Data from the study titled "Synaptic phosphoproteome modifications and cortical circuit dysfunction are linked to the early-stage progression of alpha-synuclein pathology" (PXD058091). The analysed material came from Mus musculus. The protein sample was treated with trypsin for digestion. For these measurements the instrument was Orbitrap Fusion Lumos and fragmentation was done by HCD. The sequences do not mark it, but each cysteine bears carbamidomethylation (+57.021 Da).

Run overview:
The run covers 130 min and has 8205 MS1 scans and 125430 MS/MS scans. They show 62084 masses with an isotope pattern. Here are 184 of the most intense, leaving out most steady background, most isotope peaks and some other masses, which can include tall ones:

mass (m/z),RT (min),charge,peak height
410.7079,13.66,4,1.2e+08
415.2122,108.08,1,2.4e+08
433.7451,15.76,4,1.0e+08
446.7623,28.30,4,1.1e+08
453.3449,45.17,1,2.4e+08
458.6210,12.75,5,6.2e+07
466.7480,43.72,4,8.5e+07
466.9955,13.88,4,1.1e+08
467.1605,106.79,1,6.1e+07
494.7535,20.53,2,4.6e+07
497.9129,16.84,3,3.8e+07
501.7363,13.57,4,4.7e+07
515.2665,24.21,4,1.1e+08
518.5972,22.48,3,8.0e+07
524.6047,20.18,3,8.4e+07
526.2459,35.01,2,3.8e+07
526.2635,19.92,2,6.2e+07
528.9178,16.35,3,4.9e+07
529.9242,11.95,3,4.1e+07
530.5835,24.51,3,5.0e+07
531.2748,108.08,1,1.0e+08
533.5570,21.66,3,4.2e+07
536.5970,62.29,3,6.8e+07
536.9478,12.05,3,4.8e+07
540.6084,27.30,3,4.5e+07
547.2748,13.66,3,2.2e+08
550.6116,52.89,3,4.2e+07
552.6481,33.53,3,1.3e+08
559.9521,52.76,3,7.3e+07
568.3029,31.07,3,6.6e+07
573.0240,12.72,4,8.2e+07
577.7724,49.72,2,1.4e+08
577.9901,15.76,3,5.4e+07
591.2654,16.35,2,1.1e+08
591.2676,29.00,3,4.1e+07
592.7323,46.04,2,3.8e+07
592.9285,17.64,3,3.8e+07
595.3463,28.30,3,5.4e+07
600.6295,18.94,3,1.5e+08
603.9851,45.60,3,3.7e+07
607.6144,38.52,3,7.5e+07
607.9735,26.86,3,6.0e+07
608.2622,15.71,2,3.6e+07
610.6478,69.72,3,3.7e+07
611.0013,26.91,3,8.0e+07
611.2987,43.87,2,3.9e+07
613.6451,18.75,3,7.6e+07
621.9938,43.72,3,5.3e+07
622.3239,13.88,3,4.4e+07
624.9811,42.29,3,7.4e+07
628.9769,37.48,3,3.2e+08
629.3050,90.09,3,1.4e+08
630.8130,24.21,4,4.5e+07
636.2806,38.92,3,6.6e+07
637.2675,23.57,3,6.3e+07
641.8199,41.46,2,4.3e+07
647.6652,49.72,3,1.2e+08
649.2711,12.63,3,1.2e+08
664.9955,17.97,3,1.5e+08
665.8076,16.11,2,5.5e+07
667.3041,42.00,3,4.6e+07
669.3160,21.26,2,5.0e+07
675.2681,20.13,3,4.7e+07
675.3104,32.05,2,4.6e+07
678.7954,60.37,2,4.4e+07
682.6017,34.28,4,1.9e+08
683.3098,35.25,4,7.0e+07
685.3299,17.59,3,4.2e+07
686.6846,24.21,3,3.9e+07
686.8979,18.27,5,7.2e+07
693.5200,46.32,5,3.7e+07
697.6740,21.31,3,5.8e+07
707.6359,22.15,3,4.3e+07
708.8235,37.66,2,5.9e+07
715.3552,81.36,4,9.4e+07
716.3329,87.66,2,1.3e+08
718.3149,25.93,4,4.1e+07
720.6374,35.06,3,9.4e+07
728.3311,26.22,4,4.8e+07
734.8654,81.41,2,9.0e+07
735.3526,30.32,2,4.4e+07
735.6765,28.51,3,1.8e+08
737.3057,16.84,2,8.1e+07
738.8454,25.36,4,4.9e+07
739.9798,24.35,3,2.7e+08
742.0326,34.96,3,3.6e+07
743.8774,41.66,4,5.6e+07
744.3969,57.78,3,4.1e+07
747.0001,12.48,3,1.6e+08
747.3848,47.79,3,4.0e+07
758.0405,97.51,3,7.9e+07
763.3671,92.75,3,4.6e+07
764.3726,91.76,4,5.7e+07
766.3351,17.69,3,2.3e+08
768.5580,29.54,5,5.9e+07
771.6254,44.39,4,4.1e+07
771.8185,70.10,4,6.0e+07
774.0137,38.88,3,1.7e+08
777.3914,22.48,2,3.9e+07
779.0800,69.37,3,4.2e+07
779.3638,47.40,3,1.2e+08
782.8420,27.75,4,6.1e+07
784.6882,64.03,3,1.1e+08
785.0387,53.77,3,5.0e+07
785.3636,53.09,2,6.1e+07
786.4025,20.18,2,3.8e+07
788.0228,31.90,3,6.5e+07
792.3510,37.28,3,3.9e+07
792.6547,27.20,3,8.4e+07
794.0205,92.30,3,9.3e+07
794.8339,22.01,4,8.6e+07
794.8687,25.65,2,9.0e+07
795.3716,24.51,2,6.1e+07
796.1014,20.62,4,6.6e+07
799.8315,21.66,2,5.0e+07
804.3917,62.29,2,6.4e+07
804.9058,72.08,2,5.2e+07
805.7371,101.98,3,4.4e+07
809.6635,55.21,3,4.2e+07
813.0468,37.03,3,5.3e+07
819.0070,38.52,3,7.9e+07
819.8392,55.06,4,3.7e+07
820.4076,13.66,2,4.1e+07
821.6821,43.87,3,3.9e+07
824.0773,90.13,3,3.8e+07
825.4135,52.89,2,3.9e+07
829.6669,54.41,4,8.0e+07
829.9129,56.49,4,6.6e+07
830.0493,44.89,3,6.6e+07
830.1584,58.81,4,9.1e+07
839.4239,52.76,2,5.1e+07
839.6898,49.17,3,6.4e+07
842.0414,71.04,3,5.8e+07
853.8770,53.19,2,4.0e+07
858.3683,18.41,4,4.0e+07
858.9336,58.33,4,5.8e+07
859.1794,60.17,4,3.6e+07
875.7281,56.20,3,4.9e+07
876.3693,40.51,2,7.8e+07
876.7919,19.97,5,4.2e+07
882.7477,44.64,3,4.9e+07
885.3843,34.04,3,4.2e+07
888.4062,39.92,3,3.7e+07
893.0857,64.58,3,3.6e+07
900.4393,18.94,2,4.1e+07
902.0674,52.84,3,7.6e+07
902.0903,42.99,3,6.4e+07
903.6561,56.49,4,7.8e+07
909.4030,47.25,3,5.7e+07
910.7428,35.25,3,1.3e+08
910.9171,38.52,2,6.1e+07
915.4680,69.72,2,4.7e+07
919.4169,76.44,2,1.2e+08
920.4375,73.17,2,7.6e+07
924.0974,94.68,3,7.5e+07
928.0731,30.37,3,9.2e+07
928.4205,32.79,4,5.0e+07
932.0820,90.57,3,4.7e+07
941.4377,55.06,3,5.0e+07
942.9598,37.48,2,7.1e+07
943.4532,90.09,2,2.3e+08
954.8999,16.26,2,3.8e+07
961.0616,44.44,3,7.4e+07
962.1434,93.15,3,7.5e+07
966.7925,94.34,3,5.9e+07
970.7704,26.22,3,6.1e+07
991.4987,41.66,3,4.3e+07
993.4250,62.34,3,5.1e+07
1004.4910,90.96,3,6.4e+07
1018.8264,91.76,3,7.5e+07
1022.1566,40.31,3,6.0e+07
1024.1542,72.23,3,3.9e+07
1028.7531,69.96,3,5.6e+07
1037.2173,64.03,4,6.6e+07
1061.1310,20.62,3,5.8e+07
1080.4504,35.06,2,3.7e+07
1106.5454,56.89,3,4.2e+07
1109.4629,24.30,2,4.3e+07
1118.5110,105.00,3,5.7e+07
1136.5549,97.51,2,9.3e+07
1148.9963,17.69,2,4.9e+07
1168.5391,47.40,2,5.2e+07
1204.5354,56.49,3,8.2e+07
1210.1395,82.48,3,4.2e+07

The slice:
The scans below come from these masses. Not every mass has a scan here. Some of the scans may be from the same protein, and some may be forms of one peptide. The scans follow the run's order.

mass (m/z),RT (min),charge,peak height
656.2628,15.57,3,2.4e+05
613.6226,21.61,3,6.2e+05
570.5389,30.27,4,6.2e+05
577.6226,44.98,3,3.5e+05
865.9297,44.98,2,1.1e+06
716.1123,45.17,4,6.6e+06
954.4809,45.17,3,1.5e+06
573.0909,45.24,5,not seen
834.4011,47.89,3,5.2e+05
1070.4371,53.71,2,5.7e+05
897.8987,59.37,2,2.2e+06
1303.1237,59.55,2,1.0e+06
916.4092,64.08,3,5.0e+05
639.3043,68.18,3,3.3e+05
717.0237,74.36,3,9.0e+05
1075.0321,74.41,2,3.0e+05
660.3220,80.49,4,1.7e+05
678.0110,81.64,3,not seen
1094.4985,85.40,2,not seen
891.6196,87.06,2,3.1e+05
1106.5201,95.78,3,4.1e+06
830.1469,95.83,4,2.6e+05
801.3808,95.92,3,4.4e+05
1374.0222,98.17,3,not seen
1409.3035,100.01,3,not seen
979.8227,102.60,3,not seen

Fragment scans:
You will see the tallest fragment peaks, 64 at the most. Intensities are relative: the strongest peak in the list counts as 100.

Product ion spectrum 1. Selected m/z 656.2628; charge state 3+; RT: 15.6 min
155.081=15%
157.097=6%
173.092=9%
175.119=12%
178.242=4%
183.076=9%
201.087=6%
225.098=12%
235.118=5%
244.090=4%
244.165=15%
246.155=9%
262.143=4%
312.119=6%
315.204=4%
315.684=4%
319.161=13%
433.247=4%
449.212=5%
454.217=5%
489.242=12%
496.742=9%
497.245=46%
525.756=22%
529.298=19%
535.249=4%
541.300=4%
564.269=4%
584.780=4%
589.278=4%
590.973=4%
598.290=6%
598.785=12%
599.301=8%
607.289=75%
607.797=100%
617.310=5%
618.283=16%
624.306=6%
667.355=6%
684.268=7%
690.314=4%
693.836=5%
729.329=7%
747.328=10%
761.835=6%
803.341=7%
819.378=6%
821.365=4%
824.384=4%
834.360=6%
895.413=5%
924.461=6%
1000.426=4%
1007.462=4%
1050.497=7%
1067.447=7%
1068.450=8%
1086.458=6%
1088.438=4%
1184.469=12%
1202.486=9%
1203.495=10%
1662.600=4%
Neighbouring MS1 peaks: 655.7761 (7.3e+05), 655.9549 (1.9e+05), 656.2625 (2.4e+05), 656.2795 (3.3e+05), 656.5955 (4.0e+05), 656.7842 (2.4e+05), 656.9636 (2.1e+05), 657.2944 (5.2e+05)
Matches:
1) EAELSHPSS(ph)DSEENEAR, 40%
2) EAELSHPS(ph)SDSEENEAR, 35%
3) EAELS(ph)HPSSDSEENEAR, 20%
Source protein: Transient receptor potential cation channel subfamily M member 3 (Trpm3, J9SQF3)
Ions assigned (first sequence):
m/z 175.119: y1
m/z 246.155: y2
m/z 489.242: y4
m/z 618.283: y5
m/z 747.328: y6
m/z 834.360: y7
m/z 201.087: b2
m/z 1202.486: y11-H3PO4
m/z 183.076: b2-H2O
m/z 312.119: b3-H2O
m/z 173.092: a2
m/z 1203.495: y11-H3PO4 13C

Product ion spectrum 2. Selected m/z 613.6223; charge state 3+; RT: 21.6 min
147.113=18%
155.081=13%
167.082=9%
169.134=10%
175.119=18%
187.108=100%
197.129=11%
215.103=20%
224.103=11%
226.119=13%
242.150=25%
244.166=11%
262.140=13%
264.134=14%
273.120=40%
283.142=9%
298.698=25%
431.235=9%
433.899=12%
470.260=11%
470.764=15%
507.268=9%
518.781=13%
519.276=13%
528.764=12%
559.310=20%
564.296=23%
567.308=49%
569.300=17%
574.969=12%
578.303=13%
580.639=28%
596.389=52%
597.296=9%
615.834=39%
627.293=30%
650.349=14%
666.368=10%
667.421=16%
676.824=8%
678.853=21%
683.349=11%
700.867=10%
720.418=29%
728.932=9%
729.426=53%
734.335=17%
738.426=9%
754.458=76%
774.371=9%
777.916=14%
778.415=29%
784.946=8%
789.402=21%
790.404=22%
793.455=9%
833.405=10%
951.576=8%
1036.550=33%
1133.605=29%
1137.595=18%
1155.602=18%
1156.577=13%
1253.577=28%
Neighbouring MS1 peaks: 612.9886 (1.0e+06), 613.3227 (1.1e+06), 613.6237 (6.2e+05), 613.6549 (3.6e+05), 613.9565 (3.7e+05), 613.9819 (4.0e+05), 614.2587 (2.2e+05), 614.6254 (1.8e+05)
Matches:
1) DVSGQVPSAGKSS(ph)PTVDK, 55%
2) DVSGQVPS(ph)AGKSSPTVDK, 20%
3) DVSGQVPSAGKS(ph)SPTVDK, 15%
Source protein: Chloride channel CLIC-like protein 1 (Clcc1, Q99LI2)
Ions assigned (first sequence):
m/z 147.113: y1
m/z 262.140: y2
m/z 559.310: y5
m/z 1253.577: y12
m/z 627.293: y12²⁺
m/z 676.824: y13²⁺
m/z 215.103: b2
m/z 1155.602: y12-H3PO4
m/z 578.303: y12-H3PO4²⁺
m/z 187.108: a2
m/z 273.120: SGQ internal

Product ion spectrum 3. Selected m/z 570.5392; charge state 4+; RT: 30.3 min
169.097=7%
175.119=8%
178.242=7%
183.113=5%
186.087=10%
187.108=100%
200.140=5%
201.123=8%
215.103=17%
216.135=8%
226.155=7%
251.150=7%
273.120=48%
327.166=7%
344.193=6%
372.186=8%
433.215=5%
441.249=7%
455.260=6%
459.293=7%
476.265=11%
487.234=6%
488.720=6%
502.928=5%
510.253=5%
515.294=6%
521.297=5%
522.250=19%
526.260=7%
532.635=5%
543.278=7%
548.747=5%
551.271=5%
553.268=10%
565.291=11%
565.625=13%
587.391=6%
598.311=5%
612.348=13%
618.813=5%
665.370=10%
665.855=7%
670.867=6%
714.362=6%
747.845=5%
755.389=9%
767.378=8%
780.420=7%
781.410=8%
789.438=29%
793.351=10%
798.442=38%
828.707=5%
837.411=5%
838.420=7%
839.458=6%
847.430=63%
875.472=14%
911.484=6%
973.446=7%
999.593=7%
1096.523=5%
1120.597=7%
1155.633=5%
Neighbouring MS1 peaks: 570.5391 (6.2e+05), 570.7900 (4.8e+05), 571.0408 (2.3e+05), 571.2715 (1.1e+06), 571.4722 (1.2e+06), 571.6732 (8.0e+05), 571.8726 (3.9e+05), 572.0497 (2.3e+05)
Matches:
1) DVSGQVPSAGKSS(ph)PTVDKAQLK, 65%
2) DVSGQVPSAGKS(ph)SPTVDKAQLK, 15%
Source protein: Chloride channel CLIC-like protein 1 (Clcc1, Q99LI2)
Ions assigned (first sequence):
m/z 459.293: y4
m/z 587.391: y5
m/z 999.593: y9
m/z 755.389: y14²⁺
m/z 847.430: y16²⁺
m/z 565.291: y16³⁺
m/z 598.311: y17³⁺
m/z 215.103: b2
m/z 1155.633: y11-H3PO4
m/z 798.442: y16-H3PO4²⁺
m/z 838.420: y16-H2O²⁺
m/z 1096.523: b12-NH3
m/z 187.108: a2
m/z 273.120: SGQ internal
m/z 344.193: SAGK internal
m/z 372.186: VSGQ internal
m/z 441.249: PSAGK internal
m/z 565.625: y16³⁺ 13C

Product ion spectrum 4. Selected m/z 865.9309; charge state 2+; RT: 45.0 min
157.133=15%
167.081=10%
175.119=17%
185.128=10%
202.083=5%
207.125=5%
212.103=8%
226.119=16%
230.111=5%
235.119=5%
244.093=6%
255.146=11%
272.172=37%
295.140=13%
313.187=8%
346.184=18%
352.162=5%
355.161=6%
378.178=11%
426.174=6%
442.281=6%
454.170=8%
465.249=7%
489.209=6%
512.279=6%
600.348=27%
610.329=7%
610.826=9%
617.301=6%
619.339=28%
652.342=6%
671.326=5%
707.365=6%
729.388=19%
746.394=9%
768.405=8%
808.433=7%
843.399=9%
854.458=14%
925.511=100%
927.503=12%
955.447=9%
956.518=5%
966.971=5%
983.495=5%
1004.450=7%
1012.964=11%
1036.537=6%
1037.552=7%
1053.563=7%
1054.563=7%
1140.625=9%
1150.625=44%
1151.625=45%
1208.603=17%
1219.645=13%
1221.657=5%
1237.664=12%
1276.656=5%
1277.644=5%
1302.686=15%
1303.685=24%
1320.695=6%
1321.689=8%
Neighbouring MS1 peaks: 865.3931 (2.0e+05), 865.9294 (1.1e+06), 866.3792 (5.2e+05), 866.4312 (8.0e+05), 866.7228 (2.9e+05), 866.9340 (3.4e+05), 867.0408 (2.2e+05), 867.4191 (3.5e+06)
Matches:
1) ALQTS(ph)PQPVEGTGLPR, 90%
2) ALQT(ph)SPQPVEGTGLPR, 10%
Source protein: Inositol hexakisphosphate and diphosphoinositol-pentakisphosphate kinase 1 (Ppip5k1, A2ARP1)
Ions assigned (first sequence):
m/z 175.119: y1
m/z 272.172: y2
m/z 442.281: y4
m/z 600.348: y6
m/z 729.388: y7
m/z 925.511: y9
m/z 1053.563: y10
m/z 1150.625: y11
m/z 185.128: b2
m/z 313.187: b3
m/z 255.146: y2-NH3
m/z 1036.537: y10-NH3
m/z 1219.645: y12-H3PO4
m/z 610.329: y12-H3PO4²⁺
m/z 1320.695: y13-H3PO4
m/z 157.133: a2
m/z 212.103: QT-H2O internal
m/z 226.119: PQ internal
m/z 230.111: QT internal
m/z 610.826: y12-H3PO4²⁺ 13C
m/z 1054.563: y10 13C
m/z 1151.625: y11 13C
m/z 1321.689: y13-H3PO4 13C

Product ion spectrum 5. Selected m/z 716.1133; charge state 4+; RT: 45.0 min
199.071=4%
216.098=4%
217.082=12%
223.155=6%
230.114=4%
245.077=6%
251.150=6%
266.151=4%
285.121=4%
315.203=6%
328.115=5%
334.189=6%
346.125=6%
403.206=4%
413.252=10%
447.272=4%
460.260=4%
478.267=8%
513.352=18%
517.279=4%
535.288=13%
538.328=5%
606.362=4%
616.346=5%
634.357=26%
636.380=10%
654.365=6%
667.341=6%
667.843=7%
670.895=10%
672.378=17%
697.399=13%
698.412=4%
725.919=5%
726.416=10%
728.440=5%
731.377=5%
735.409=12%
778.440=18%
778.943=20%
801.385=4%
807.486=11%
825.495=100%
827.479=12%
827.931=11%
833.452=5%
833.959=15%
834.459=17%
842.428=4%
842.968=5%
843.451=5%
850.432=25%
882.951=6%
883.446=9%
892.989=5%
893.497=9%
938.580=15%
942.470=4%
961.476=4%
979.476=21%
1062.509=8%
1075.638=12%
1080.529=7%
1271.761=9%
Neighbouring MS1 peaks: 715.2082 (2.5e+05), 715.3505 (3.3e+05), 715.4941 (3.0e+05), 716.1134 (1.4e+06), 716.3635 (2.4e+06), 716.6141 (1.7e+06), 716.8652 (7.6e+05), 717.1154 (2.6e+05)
Matches:
1) KSVYGVTDETQSQS(ph)PVHIPSQPIRK, 98%
Source protein: Regulator of G-protein signaling 6 (Rgs6, Q9Z2H2)
Ions assigned:
m/z 513.352: y4
m/z 728.440: y6
m/z 825.495: y7
m/z 413.252: y7²⁺
m/z 938.580: y8
m/z 1075.638: y9
m/z 538.328: y9²⁺
m/z 1271.761: y11
m/z 636.380: y11²⁺
m/z 315.203: b3
m/z 478.267: b4
m/z 535.288: b5
m/z 634.357: b6
m/z 735.409: b7
m/z 850.432: b8
m/z 979.476: b9
m/z 1080.529: b10
m/z 807.486: y7-H2O
m/z 670.895: y12-H3PO4²⁺
m/z 778.440: y14-H3PO4²⁺
m/z 882.951: y15-NH3²⁺
m/z 892.989: y16-H3PO4²⁺
m/z 460.260: b4-H2O
m/z 517.279: b5-H2O
m/z 616.346: b6-H2O
m/z 1062.509: b10-H2O
m/z 606.362: a6
m/z 199.071: TD-H2O internal
m/z 216.098: QS internal
m/z 217.082: TD internal
m/z 223.155: HI-CO internal
m/z 230.114: TQ internal
m/z 245.077: DE internal
m/z 251.150: HI internal
m/z 328.115: TDE-H2O internal
m/z 334.189: PVH internal
m/z 346.125: TDE internal
m/z 447.272: PVHI internal
m/z 778.943: y14-H3PO4²⁺ 13C
m/z 883.446: y15-NH3²⁺ 13C
m/z 893.497: y16-H3PO4²⁺ 13C

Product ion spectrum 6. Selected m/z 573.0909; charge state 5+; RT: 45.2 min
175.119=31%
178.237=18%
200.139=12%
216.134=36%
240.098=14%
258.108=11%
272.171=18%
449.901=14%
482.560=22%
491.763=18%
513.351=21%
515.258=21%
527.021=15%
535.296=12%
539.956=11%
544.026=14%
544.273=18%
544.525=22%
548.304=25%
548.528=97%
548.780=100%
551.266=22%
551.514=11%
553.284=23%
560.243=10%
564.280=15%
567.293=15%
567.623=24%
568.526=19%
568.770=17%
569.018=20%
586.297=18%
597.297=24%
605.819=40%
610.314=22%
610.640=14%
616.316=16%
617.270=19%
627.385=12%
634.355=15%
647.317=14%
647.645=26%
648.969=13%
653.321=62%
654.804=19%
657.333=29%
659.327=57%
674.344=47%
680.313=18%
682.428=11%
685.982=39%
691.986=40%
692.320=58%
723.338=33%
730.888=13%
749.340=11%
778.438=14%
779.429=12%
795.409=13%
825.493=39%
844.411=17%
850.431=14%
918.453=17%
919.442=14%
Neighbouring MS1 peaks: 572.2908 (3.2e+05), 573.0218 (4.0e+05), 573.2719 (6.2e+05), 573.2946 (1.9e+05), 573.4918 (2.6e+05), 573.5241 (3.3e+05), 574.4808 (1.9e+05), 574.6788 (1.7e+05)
The same neutral mass as scan 5, in a different charge state and at about the same time. Shared peaks include that scan's b6, b8, y4 and y7.
Matches:
1) KSVYGVTDETQSQS(ph)PVHIPSQPIRK, 60%
2) KSVYGVTDETQS(ph)QSPVHIPSQPIRK, 30%
Source protein: Regulator of G-protein signaling 6 (Rgs6, Q9Z2H2)
Ions assigned (first sequence):
m/z 513.351: y4
m/z 825.493: y7
m/z 216.134: b2
m/z 634.355: b6
m/z 850.431: b8
m/z 200.139: y3-NH3²⁺
m/z 778.438: y14-H3PO4²⁺

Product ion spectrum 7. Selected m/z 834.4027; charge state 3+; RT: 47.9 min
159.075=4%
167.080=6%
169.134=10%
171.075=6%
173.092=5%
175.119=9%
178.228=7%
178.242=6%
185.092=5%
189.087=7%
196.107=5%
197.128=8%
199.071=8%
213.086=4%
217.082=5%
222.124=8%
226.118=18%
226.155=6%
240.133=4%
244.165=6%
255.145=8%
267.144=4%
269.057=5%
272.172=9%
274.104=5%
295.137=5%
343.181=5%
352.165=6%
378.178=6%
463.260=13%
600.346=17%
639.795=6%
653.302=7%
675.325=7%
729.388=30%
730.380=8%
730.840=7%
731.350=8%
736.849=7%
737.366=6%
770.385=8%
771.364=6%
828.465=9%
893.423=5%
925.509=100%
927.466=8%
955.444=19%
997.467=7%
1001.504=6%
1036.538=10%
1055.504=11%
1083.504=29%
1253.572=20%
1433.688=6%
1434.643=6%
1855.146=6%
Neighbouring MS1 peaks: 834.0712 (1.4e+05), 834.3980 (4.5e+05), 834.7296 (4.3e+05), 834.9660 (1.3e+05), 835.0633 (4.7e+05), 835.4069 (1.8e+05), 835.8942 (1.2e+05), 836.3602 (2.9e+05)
Relative to scan 4, the neutral mass is about 770.34 Da heavier. Shared peaks include scan 4's y1, y2, y6, y7 and y9. Moved by the same mass: scan 4's b3 to 1083.504 (b10 here).
Matches:
1) ASDEPDRALQTS(ph)PQPVEGTGLPR, 75%
2) ASDEPDRALQT(ph)SPQPVEGTGLPR, 15%
Source protein: Inositol hexakisphosphate and diphosphoinositol-pentakisphosphate kinase 1 (Ppip5k1, A2ARP1)
Ions assigned (first sequence):
m/z 175.119: y1
m/z 272.172: y2
m/z 600.346: y6
m/z 729.388: y7
m/z 828.465: y8
m/z 925.509: y9
m/z 463.260: y9²⁺
m/z 1001.504: y18²⁺
m/z 159.075: b2
m/z 274.104: b3
m/z 955.444: b9
m/z 1083.504: b10
m/z 255.145: y2-NH3
m/z 1036.538: y10-NH3
m/z 1253.572: b12-H3PO4
m/z 169.134: PV-CO internal
m/z 185.092: PD-CO internal
m/z 197.128: PV internal
m/z 213.086: PD internal
m/z 226.118: PQ internal

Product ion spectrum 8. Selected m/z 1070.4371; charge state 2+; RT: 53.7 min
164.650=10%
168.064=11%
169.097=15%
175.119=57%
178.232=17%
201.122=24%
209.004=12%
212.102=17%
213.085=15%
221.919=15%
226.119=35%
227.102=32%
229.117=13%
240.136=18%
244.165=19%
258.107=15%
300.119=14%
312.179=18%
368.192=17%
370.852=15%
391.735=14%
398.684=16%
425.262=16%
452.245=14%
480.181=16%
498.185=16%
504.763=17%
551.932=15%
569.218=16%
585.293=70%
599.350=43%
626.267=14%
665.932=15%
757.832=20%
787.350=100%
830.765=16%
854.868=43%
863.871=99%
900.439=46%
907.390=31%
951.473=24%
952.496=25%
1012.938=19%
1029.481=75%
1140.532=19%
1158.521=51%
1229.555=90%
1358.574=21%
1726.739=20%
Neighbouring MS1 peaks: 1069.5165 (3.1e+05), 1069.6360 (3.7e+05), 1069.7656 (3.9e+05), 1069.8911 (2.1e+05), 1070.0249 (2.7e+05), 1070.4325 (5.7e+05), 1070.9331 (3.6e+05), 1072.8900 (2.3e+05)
Matches:
1) EVSPDS(ph)SEAEELSDCLHR, 60%
2) EVSPDSS(ph)EAEELSDCLHR, 40%
Source protein: Chloride channel CLIC-like protein 1 (Clcc1, Q99LI2)
Ions assigned (first sequence):
m/z 175.119: y1
m/z 312.179: y2
m/z 425.262: y3
m/z 585.293: y4
m/z 787.350: y6
m/z 900.439: y7
m/z 1029.481: y8
m/z 1158.521: y9
m/z 1229.555: y10
m/z 229.117: b2
m/z 757.832: y13-H3PO4²⁺
m/z 1726.739: y15-H3PO4
m/z 863.871: y15-H3PO4²⁺
m/z 907.390: y16-H3PO4²⁺
m/z 201.122: a2
m/z 213.085: PD internal
m/z 300.119: SPD internal

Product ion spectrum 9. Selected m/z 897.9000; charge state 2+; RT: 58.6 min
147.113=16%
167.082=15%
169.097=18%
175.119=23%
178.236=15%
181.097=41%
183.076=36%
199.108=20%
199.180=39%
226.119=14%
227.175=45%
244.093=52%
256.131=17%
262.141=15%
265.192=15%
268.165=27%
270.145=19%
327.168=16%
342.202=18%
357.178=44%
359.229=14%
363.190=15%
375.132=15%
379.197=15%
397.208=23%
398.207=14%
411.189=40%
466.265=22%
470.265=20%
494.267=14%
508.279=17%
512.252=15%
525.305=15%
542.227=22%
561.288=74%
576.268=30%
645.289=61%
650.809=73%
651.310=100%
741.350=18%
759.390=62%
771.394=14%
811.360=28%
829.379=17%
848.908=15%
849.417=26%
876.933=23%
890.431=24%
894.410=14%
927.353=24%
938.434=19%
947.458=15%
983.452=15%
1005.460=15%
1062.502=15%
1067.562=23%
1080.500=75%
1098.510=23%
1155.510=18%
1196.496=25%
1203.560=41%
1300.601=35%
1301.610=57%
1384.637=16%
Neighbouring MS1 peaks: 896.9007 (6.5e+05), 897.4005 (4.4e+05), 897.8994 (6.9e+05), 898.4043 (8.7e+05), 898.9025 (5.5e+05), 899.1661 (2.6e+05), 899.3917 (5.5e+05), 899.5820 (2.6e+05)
Matches:
1) (ac)-SALT(ph)PPTDMPTPTTDK, 85%
2) (ac)-S(ph)ALTPPTDMPTPTTDK, 15%
Source protein: Protein RUFY3 (Rufy3, Q9D394)
Ions assigned (first sequence):
m/z 147.113: y1
m/z 262.141: y2
m/z 363.190: y3
m/z 561.288: y5
m/z 759.390: y7
m/z 890.431: y8
m/z 1005.460: y9
m/z 1203.560: y11
m/z 1300.601: y12
m/z 650.809: y12²⁺
m/z 183.076: b2-H2O
m/z 397.208: b4-H3PO4
m/z 494.267: b5-H3PO4
m/z 938.434: b9-H3PO4
m/z 848.908: parent-H3PO4²⁺
m/z 411.189: PPTD internal
m/z 542.227: PPTDM internal
m/z 651.310: y12²⁺ 13C
m/z 849.417: parent-H3PO4²⁺ 13C

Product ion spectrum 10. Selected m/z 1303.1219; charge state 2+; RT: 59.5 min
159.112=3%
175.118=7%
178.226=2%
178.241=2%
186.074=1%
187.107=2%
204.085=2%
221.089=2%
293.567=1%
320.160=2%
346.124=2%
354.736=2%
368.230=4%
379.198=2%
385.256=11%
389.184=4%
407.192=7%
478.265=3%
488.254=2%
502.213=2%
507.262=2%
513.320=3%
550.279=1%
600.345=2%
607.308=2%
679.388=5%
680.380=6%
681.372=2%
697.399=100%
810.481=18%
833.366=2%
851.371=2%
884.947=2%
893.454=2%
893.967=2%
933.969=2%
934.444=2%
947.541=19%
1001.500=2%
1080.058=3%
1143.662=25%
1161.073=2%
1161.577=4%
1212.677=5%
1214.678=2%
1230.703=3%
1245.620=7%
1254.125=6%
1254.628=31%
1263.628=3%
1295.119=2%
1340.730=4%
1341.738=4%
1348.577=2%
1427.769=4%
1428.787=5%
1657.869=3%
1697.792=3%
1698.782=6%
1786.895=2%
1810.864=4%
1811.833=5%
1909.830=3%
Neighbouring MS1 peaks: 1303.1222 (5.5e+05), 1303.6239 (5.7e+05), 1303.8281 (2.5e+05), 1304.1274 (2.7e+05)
Matches:
1) SVYGVTDETQSQS(ph)PVHIPSQPIR, 60%
2) SVYGVTDETQS(ph)QSPVHIPSQPIR, 35%
Source protein: Regulator of G-protein signaling 6 (Rgs6, Q9Z2H2)
Ions assigned (first sequence):
m/z 175.118: y1
m/z 385.256: y3
m/z 600.345: y5
m/z 697.399: y6
m/z 810.481: y7
m/z 947.541: y8
m/z 1143.662: y10
m/z 187.107: b2
m/z 407.192: b4
m/z 607.308: b6
m/z 851.371: b8
m/z 368.230: y3-NH3
m/z 679.388: y6-H2O
m/z 1212.677: y11-H3PO4
m/z 1340.730: y12-H3PO4
m/z 1427.769: y13-H3PO4
m/z 1001.500: y18-H3PO4²⁺
m/z 1161.073: y21-H3PO4²⁺
m/z 389.184: b4-H2O
m/z 488.254: b5-H2O
m/z 833.366: b8-H2O
m/z 1810.864: b17-H3PO4
m/z 159.112: a2
m/z 379.198: a4
m/z 1254.125: parent-H3PO4²⁺
m/z 320.160: VYG internal
m/z 346.124: TDE internal
m/z 1161.577: y21-H3PO4²⁺ 13C
m/z 1341.738: y12-H3PO4 13C

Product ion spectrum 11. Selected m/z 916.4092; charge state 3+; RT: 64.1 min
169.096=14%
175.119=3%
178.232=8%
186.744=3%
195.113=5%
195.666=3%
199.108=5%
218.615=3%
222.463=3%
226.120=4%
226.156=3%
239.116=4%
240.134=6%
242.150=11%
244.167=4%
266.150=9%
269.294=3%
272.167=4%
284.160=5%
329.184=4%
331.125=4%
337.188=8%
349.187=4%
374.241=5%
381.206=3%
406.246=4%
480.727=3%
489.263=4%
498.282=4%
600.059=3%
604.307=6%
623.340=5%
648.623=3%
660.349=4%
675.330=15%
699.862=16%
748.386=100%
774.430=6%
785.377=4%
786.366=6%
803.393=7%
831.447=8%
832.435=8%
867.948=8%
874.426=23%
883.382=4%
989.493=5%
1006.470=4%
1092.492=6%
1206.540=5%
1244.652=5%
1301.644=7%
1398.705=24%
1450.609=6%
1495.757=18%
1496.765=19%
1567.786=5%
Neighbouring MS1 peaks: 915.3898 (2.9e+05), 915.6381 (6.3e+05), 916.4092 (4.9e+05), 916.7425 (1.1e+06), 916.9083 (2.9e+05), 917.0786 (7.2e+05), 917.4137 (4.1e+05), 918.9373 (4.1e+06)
Matches:
1) IQTS(ph)LTSASLGSADENSMAQADDNLK, 20%
2) IQTSLTSAS(ph)LGSADENSMAQADDNLK, 20%
3) IQTSLTS(ph)ASLGSADENSMAQADDNLK, 15%
4) IQT(ph)SLTSASLGSADENSMAQADDNLK, 15%
Source protein: Tuberin (Tsc2, Q61037), if the peptide is right
Ions assigned (first sequence):
m/z 374.241: y3
m/z 489.263: y4
m/z 675.330: y6
m/z 803.393: y7
m/z 874.426: y8
m/z 1092.492: y10
m/z 1206.540: y11
m/z 1450.609: y13
m/z 242.150: b2
m/z 785.377: y7-H2O
m/z 786.366: y7-NH3

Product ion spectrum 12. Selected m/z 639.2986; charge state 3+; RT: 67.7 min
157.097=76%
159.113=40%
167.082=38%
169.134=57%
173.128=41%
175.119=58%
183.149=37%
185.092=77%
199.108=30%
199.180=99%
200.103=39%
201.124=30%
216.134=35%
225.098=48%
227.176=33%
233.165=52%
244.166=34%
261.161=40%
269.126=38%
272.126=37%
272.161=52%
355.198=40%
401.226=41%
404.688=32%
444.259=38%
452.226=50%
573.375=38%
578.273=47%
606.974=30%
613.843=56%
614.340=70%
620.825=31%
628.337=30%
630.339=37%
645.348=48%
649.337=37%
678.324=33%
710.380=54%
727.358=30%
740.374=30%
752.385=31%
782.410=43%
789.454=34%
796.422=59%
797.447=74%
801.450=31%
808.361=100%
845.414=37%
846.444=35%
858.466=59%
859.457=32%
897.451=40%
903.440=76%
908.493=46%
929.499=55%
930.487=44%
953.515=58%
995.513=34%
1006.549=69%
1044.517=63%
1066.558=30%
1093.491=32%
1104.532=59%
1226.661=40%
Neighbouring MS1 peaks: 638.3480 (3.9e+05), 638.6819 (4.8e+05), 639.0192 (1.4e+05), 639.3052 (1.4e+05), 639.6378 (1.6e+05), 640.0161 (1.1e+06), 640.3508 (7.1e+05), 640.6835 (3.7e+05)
Matches:
1) HSNS(ph)LGPVFDHEDLLR, 95%
Source protein: Leucine-rich repeat serine/threonine-protein kinase 2 (Lrrk2, Q5S006)
Ions assigned:
m/z 175.119: y1
m/z 645.348: y5
m/z 782.410: y6
m/z 897.451: y7
m/z 1044.517: y8
m/z 620.825: y10²⁺
m/z 649.337: y11²⁺
m/z 225.098: b2
m/z 628.337: y5-NH3
m/z 740.374: y13-H3PO4²⁺
m/z 578.273: b6-H3PO4

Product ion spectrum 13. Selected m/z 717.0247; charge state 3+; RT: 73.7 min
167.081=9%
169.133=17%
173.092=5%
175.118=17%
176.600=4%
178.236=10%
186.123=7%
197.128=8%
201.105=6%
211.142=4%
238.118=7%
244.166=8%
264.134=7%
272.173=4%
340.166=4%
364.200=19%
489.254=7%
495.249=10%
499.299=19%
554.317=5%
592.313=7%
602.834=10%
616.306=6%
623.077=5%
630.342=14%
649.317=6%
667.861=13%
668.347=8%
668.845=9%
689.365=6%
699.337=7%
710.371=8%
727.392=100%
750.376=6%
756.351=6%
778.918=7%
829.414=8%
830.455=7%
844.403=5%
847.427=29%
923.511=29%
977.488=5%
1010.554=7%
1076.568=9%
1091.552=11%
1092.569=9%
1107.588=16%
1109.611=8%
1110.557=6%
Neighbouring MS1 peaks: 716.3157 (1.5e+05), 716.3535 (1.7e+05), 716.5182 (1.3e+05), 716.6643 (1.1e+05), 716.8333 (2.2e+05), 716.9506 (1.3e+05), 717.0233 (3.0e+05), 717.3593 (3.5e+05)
Matches:
1) ASGPLS(ph)PPTGPPSPVPMGPAVR, 85%
2) AS(ph)GPLSPPTGPPSPVPMGPAVR, 15%
Source protein: Tuberin (Tsc2, Q61037)
Ions assigned (first sequence):
m/z 175.118: y1
m/z 499.299: y5
m/z 630.342: y6
m/z 727.392: y7
m/z 364.200: y7²⁺
m/z 923.511: y9
m/z 1010.554: y10
m/z 1107.588: y11
m/z 602.834: y12²⁺
m/z 778.918: y16²⁺
m/z 710.371: y7-NH3
m/z 495.249: b6-H3PO4
m/z 592.313: b7-H3PO4
m/z 689.365: b8-H3PO4
m/z 847.427: b10-H3PO4
m/z 169.133: PV-CO internal
m/z 197.128: PV internal
m/z 211.142: PL internal

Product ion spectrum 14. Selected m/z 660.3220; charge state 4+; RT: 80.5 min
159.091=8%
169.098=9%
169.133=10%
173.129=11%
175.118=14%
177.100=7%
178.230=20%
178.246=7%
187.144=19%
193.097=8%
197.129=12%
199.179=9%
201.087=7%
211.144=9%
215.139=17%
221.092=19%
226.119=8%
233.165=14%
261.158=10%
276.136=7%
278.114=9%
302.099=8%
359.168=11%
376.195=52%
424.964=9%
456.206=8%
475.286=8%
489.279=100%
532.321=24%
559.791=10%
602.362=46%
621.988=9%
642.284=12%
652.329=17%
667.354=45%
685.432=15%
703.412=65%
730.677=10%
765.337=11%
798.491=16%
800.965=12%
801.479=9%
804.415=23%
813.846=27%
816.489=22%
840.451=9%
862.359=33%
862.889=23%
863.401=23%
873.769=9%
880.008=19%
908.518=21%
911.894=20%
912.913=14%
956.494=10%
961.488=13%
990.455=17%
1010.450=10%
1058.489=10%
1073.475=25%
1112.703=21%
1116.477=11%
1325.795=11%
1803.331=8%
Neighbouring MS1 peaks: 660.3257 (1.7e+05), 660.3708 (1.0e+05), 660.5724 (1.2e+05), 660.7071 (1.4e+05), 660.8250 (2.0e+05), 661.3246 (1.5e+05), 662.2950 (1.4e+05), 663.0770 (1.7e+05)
Matches:
1) APTTRGT(ph)PQT(ph)PKDDPVLTLLSNR, 60%
2) APT(ph)TRGTPQT(ph)PKDDPVLTLLSNR, 20%
3) APTT(ph)RGTPQT(ph)PKDDPVLTLLSNR, 20%
Source protein: Metal transporter CNNM1 (Cnnm1, Q0GA42)
Ions assigned (first sequence):
m/z 175.118: y1
m/z 376.195: y3
m/z 489.279: y4
m/z 602.362: y5
m/z 703.412: y6
m/z 816.489: y7
m/z 169.098: b2
m/z 765.337: b7
m/z 862.359: b15²⁺
m/z 911.894: b16²⁺
m/z 359.168: y3-NH3
m/z 798.491: y7-H2O
m/z 667.354: b7-H3PO4
m/z 1073.475: b10-H3PO4
m/z 1010.450: b18-NH3²⁺
m/z 169.133: PV-CO internal
m/z 187.144: LT-CO internal
m/z 197.129: PV internal
m/z 215.139: LT internal
m/z 226.119: PQ internal
m/z 652.329: PKDDPV internal

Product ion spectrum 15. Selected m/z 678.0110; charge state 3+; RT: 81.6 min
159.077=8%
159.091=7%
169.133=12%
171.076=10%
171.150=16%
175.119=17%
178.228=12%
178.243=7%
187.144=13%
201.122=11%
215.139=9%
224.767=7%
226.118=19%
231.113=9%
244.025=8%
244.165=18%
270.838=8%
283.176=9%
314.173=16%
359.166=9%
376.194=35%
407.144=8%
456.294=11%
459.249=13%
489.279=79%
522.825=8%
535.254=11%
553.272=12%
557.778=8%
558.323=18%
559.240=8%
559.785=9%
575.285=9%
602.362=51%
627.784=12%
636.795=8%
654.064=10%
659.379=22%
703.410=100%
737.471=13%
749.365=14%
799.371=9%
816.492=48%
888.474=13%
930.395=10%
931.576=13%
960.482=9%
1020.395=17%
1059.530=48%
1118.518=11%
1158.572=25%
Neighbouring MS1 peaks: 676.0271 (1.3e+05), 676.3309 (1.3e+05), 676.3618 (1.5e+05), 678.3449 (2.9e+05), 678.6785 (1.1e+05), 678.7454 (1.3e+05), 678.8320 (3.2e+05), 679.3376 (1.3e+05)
Matches:
1) GTPQT(ph)PKDDPVLTLLSNR, 95%
Source protein: Metal transporter CNNM1 (Cnnm1, Q0GA42)
Ions assigned:
m/z 175.119: y1
m/z 376.194: y3
m/z 489.279: y4
m/z 602.362: y5
m/z 703.410: y6
m/z 816.492: y7
m/z 159.077: b2
m/z 1020.395: b9
m/z 359.166: y3-NH3
m/z 559.785: b11-H3PO4²⁺
m/z 187.144: LT-CO internal
m/z 201.122: LS internal
m/z 215.139: LT internal
m/z 226.118: PQ internal

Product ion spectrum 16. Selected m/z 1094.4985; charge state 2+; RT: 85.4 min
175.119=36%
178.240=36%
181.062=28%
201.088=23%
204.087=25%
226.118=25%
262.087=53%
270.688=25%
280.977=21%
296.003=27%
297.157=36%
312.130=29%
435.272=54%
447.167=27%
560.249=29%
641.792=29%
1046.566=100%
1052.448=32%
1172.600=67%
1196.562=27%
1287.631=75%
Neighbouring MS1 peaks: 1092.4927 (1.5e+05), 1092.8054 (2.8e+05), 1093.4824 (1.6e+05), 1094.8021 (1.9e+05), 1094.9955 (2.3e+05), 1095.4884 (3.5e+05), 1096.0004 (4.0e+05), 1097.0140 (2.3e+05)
Matches:
1) NM(ox)ANLSGVNGS(ph)PQSALDFIR isolated at M+1, 85%
Source protein: Glutamate receptor ionotropic, NMDA 2B (Grin2b, Q01097)
Ions assigned:
m/z 175.119: y1
m/z 435.272: y3
m/z 1046.566: y9
m/z 262.087: b2
m/z 447.167: b4
m/z 560.249: b5
m/z 1172.600: y11-H3PO4
m/z 226.118: PQ internal

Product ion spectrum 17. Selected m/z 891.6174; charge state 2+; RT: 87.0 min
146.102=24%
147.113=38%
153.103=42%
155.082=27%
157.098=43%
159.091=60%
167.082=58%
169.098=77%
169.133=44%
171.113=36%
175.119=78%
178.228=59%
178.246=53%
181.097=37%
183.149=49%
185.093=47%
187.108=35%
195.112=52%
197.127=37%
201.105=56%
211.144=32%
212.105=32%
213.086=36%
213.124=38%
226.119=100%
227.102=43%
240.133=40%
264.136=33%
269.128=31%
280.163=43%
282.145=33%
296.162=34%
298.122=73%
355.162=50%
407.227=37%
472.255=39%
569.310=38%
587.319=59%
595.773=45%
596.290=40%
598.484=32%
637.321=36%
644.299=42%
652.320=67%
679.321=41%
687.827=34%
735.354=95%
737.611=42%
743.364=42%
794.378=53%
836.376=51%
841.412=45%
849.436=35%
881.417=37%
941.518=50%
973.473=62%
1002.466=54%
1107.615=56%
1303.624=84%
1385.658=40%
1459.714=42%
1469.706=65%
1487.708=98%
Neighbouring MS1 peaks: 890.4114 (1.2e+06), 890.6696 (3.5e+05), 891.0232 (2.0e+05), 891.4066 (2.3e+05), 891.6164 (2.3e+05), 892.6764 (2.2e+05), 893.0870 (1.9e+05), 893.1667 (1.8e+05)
Matches: no reliable match

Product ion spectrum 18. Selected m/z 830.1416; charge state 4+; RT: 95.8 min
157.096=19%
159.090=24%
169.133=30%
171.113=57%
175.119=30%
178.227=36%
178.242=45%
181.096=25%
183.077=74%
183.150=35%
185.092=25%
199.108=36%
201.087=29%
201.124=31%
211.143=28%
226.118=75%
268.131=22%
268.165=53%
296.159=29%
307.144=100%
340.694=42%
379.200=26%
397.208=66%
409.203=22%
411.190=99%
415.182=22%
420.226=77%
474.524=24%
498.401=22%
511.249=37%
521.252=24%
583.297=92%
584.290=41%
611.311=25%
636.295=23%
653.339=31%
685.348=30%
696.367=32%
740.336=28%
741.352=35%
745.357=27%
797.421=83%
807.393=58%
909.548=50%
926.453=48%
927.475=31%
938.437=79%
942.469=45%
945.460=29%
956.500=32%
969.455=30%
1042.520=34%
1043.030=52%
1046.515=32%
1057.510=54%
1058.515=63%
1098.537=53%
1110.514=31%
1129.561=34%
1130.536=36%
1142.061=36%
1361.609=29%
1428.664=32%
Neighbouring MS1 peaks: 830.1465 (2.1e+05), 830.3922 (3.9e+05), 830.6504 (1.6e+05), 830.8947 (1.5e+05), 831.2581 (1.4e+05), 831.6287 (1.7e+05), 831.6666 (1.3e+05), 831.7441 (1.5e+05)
Matches:
1) (ac)-SALT(ph)PPTDMPTPTTDKITQAAMETIYLCK, 70%
2) (ac)-S(ph)ALTPPTDMPTPTTDKITQAAMETIYLCK, 25%
Source protein: Protein RUFY3 (Rufy3, Q9D394)
Ions assigned (first sequence):
m/z 307.144: y2
m/z 420.226: y3
m/z 583.297: y4
m/z 696.367: y5
m/z 797.421: y6
m/z 926.453: y7
m/z 1057.510: y8
m/z 1428.664: y12
m/z 1042.520: y18²⁺
m/z 201.087: b2
m/z 1110.514: y9-H2O
m/z 183.077: b2-H2O
m/z 296.159: b3-H2O
m/z 397.208: b4-H3PO4
m/z 807.393: b8-H3PO4
m/z 938.437: b9-H3PO4
m/z 1046.515: b20-H3PO4²⁺
m/z 415.182: PTTD internal
m/z 1043.030: y18²⁺ 13C
m/z 1058.515: y8 13C

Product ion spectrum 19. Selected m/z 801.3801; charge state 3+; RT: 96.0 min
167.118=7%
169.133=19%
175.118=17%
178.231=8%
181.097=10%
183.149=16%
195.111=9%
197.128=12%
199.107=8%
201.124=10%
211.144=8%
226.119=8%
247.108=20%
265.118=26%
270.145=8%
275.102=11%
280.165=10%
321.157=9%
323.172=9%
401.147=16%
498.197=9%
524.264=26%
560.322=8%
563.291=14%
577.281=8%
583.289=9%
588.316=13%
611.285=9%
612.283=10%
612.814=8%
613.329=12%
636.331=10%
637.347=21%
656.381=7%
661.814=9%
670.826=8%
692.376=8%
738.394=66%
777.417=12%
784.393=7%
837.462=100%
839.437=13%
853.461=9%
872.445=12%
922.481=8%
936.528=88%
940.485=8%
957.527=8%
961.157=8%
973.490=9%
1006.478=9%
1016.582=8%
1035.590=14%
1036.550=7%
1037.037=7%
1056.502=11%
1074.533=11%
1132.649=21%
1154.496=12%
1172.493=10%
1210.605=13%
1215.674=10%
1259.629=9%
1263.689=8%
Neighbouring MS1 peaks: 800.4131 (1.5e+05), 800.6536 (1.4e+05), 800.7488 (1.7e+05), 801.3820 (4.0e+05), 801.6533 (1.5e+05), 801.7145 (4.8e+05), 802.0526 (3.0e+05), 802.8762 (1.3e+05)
Matches:
1) EYGS(ph)PLKAYT(ph)PVVVTLWYR, 85%
2) EYGS(ph)PLKAY(ph)TPVVVTLWYR, 5%
Source protein: Cyclin-dependent kinase 11B (Cdk11b, P24788)
Ions assigned (first sequence):
m/z 175.118: y1
m/z 524.264: y3
m/z 637.347: y4
m/z 738.394: y5
m/z 837.462: y6
m/z 936.528: y7
m/z 1035.590: y8
m/z 1132.649: y9
m/z 321.157: y2-NH3
m/z 1215.674: y10-H3PO4
m/z 275.102: b2-H2O
m/z 1172.493: b10-H3PO4
m/z 265.118: a2
m/z 169.133: PV-CO internal
m/z 183.149: PL-CO internal
m/z 197.128: PV internal
m/z 201.124: VT internal
m/z 211.144: PL internal

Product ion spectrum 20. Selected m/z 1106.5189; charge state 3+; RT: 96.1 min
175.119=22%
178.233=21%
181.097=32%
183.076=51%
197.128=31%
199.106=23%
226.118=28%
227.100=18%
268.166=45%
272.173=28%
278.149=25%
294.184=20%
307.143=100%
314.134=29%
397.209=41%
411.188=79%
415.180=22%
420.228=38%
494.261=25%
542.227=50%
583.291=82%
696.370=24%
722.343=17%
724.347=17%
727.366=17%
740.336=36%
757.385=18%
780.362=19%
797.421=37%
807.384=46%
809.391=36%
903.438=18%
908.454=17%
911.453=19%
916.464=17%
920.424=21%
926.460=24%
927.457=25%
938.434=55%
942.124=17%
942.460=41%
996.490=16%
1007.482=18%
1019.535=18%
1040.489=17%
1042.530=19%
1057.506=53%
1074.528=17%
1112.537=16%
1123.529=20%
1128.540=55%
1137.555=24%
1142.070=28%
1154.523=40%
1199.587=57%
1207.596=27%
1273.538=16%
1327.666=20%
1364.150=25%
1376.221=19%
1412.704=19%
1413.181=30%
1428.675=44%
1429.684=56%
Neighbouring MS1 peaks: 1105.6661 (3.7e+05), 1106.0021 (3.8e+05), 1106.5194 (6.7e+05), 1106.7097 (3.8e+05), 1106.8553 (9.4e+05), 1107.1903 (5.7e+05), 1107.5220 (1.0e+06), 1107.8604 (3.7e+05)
Matches:
1) (ac)-SALT(ph)PPTDMPTPTTDKITQAAMETIYLCK, 90%
2) (ac)-S(ph)ALTPPTDMPTPTTDKITQAAMETIYLCK, 5%
Source protein: Protein RUFY3 (Rufy3, Q9D394)
Ions assigned (first sequence):
m/z 307.143: y2
m/z 420.228: y3
m/z 583.291: y4
m/z 696.370: y5
m/z 797.421: y6
m/z 926.460: y7
m/z 1057.506: y8
m/z 1128.540: y9
m/z 1199.587: y10
m/z 1428.675: y12
m/z 1042.530: y18²⁺
m/z 908.454: y7-H2O
m/z 1040.489: y8-NH3
m/z 183.076: b2-H2O
m/z 397.209: b4-H3PO4
m/z 494.261: b5-H3PO4
m/z 807.384: b8-H3PO4
m/z 938.434: b9-H3PO4
m/z 314.134: PTD internal
m/z 411.188: PPTD internal
m/z 415.180: PTTD internal
m/z 542.227: PPTDM internal
m/z 927.457: y7 13C
m/z 1429.684: y12 13C

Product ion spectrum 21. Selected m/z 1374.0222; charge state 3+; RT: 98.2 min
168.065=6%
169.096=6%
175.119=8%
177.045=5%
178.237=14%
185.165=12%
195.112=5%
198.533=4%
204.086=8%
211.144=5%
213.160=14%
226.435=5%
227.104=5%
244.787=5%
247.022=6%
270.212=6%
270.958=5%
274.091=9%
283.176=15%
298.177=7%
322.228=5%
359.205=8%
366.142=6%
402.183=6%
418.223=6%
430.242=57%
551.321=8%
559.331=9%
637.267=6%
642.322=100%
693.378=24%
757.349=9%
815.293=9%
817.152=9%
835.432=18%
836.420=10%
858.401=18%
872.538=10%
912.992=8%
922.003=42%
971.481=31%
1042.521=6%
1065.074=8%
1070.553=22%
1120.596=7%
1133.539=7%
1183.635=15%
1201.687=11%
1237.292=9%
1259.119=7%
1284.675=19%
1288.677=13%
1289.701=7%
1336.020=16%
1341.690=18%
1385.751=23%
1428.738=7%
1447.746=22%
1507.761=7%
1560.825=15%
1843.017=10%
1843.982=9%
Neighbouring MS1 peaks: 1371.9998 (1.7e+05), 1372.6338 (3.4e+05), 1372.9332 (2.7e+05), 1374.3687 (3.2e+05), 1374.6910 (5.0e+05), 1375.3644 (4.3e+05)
Matches:
1) VLT(ph)PTQVMNRPSSISWDGLDPGKLYTLVLTDPDAPSR, 45%
2) VLTPT(ph)QVMNRPSSISWDGLDPGKLYTLVLTDPDAPSR, 15%
3) VLTPTQVMNRPS(ph)SISWDGLDPGKLYTLVLTDPDAPSR, 10%
4) VLTPTQVMNRPSSIS(ph)WDGLDPGKLYTLVLTDPDAPSR, 10%
Source protein: Phosphatidylethanolamine-binding protein 1 (Pebp1, P70296), if the peptide is right
Ions assigned (first sequence):
m/z 175.119: y1
m/z 359.205: y3
m/z 430.242: y4
m/z 642.322: y6
m/z 757.349: y7
m/z 858.401: y8
m/z 971.481: y9
m/z 1070.553: y10
m/z 1183.635: y11
m/z 1284.675: y12
m/z 1447.746: y13
m/z 1560.825: y14
m/z 922.003: y17²⁺
m/z 213.160: b2
m/z 912.992: y17-H2O²⁺
m/z 185.165: a2
m/z 169.096: AP internal
m/z 283.176: PGK internal

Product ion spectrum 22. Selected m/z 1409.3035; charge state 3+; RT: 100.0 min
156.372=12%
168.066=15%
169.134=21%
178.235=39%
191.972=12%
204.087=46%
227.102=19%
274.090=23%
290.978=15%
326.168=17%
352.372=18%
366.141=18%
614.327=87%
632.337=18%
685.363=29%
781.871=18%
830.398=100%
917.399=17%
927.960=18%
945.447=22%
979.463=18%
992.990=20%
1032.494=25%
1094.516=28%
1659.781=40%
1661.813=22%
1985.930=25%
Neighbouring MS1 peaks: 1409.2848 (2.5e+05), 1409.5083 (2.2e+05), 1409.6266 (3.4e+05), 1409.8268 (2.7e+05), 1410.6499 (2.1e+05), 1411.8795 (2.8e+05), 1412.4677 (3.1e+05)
Matches:
1) S(ph)VSWADSAMVLEEGSPGETQVPVEPPELEDFEAALGTDR isolated at M+1, 30%
2) SVS(ph)WADSAMVLEEGSPGETQVPVEPPELEDFEAALGTDR isolated at M+1, 10%
3) SVSWADS(ph)AMVLEEGSPGETQVPVEPPELEDFEAALGTDR isolated at M+1, 10%
Source protein: Tuberin (Tsc2, Q61037), if the peptide is right
Ions assigned (first sequence):
m/z 632.337: y6
m/z 1094.516: y10
m/z 781.871: y14²⁺
m/z 1659.781: y15
m/z 830.398: y15²⁺
m/z 614.327: y6-H2O
m/z 685.363: y7-H2O
m/z 227.102: EP internal

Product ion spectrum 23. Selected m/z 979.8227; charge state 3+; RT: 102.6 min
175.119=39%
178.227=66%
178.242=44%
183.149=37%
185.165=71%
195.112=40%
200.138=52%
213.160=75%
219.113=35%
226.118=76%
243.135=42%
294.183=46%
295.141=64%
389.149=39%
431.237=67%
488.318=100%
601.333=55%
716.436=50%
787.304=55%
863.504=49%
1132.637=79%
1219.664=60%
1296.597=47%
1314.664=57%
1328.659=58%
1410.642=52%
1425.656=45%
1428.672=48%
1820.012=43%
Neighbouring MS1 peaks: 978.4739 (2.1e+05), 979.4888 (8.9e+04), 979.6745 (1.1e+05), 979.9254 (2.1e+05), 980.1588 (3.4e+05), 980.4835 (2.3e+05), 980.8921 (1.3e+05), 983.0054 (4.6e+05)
Matches:
1) VLEAS(ph)PGRPSSMDTPLSPTAFIDSILR, 40%
2) VLEASPGRPSSMDTPLS(ph)PTAFIDSILR, 30%
3) VLEASPGRPSSMDT(ph)PLSPTAFIDSILR, 10%
Source protein: Heat shock factor protein 1 (Hsf1, P38532), if the peptide is right
Ions assigned (first sequence):
m/z 175.119: y1
m/z 488.318: y4
m/z 716.436: y6
m/z 863.504: y7
m/z 1132.637: y10
m/z 1219.664: y11
m/z 213.160: b2
m/z 601.333: y11-H2O²⁺
m/z 1410.642: b14-H3PO4
m/z 185.165: a2

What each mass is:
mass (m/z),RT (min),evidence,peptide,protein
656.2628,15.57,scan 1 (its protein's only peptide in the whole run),EAELSHPSS(ph)DSEENEAR (site uncertain),Trpm3 (rests on one peptide)
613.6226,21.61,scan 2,DVSGQVPSAGKSS(ph)PTVDK (site uncertain),Clcc1
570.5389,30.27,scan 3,DVSGQVPSAGKSS(ph)PTVDKAQLK (site uncertain),Clcc1
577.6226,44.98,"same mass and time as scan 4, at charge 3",ALQTS(ph)PQPVEGTGLPR (site uncertain),Ppip5k1
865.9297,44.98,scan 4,ALQTS(ph)PQPVEGTGLPR (site uncertain),Ppip5k1
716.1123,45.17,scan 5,KSVYGVTDETQSQS(ph)PVHIPSQPIRK,Rgs6
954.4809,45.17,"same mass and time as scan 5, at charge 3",KSVYGVTDETQSQS(ph)PVHIPSQPIRK,Rgs6
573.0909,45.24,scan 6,KSVYGVTDETQSQS(ph)PVHIPSQPIRK (site uncertain),Rgs6
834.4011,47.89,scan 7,ASDEPDRALQTS(ph)PQPVEGTGLPR (site uncertain),Ppip5k1
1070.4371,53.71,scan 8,EVSPDS(ph)SEAEELSDCLHR (site uncertain),Clcc1
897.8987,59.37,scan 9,(ac)-SALT(ph)PPTDMPTPTTDK (site uncertain),Rufy3
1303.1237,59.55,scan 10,SVYGVTDETQSQS(ph)PVHIPSQPIR (site uncertain),Rgs6
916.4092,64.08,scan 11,IQTS(ph)LTSASLGSADENSMAQADDNLK (only a guess),"Tsc2, if the peptide is right"
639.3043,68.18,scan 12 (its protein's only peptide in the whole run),HSNS(ph)LGPVFDHEDLLR,Lrrk2 (rests on one peptide)
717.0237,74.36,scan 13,ASGPLS(ph)PPTGPPSPVPMGPAVR (site uncertain),Tsc2
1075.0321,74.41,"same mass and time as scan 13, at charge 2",ASGPLS(ph)PPTGPPSPVPMGPAVR (site uncertain),Tsc2
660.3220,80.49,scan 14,APTTRGT(ph)PQT(ph)PKDDPVLTLLSNR (site uncertain),Cnnm1
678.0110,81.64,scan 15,GTPQT(ph)PKDDPVLTLLSNR,Cnnm1
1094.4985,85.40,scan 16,NM(ox)ANLSGVNGS(ph)PQSALDFIR isolated at M+1,Grin2b
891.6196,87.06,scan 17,unknown,-
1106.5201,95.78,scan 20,(ac)-SALT(ph)PPTDMPTPTTDKITQAAMETIYLCK (site uncertain),Rufy3
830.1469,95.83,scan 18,(ac)-SALT(ph)PPTDMPTPTTDKITQAAMETIYLCK (site uncertain),Rufy3
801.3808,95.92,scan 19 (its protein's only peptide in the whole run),EYGS(ph)PLKAYT(ph)PVVVTLWYR (site uncertain),Cdk11b (rests on one peptide)
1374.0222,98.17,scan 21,VLT(ph)PTQVMNRPSSISWDGLDPGKLYTLVLTDPDAPSR (only a guess),"Pebp1, if the peptide is right"
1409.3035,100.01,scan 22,S(ph)VSWADSAMVLEEGSPGETQVPVEPPELEDFEAALGTDR isolated at M+1 (only a guess),"Tsc2, if the peptide is right"
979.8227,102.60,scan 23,VLEAS(ph)PGRPSSMDTPLSPTAFIDSILR (only a guess),"Hsf1, if the peptide is right"

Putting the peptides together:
- Scans 2, 3 and 8: 3 peptides of Chloride channel CLIC-like protein 1 (Clcc1, Q99LI2). These scans cover residues 53-70 and 486-507 of its 539 residues.
- Scans 4 and 7: 2 peptides of Inositol hexakisphosphate and diphosphoinositol-pentakisphosphate kinase 1 (Ppip5k1, A2ARP1). These scans cover residues 948-970 of its 1436 residues.
- Scans 5, 6 and 10: 2 peptides of Regulator of G-protein signaling 6 (Rgs6, Q9Z2H2). These scans cover residues 231-255 of its 472 residues.
- Scans 9, 18 and 20: 2 peptides of Protein RUFY3 (Rufy3, Q9D394). These scans cover residues 2-30 of its 469 residues.
- Scans 14 and 15: 2 peptides of Metal transporter CNNM1 (Cnnm1, Q0GA42). These scans cover residues 815-837 of its 951 residues.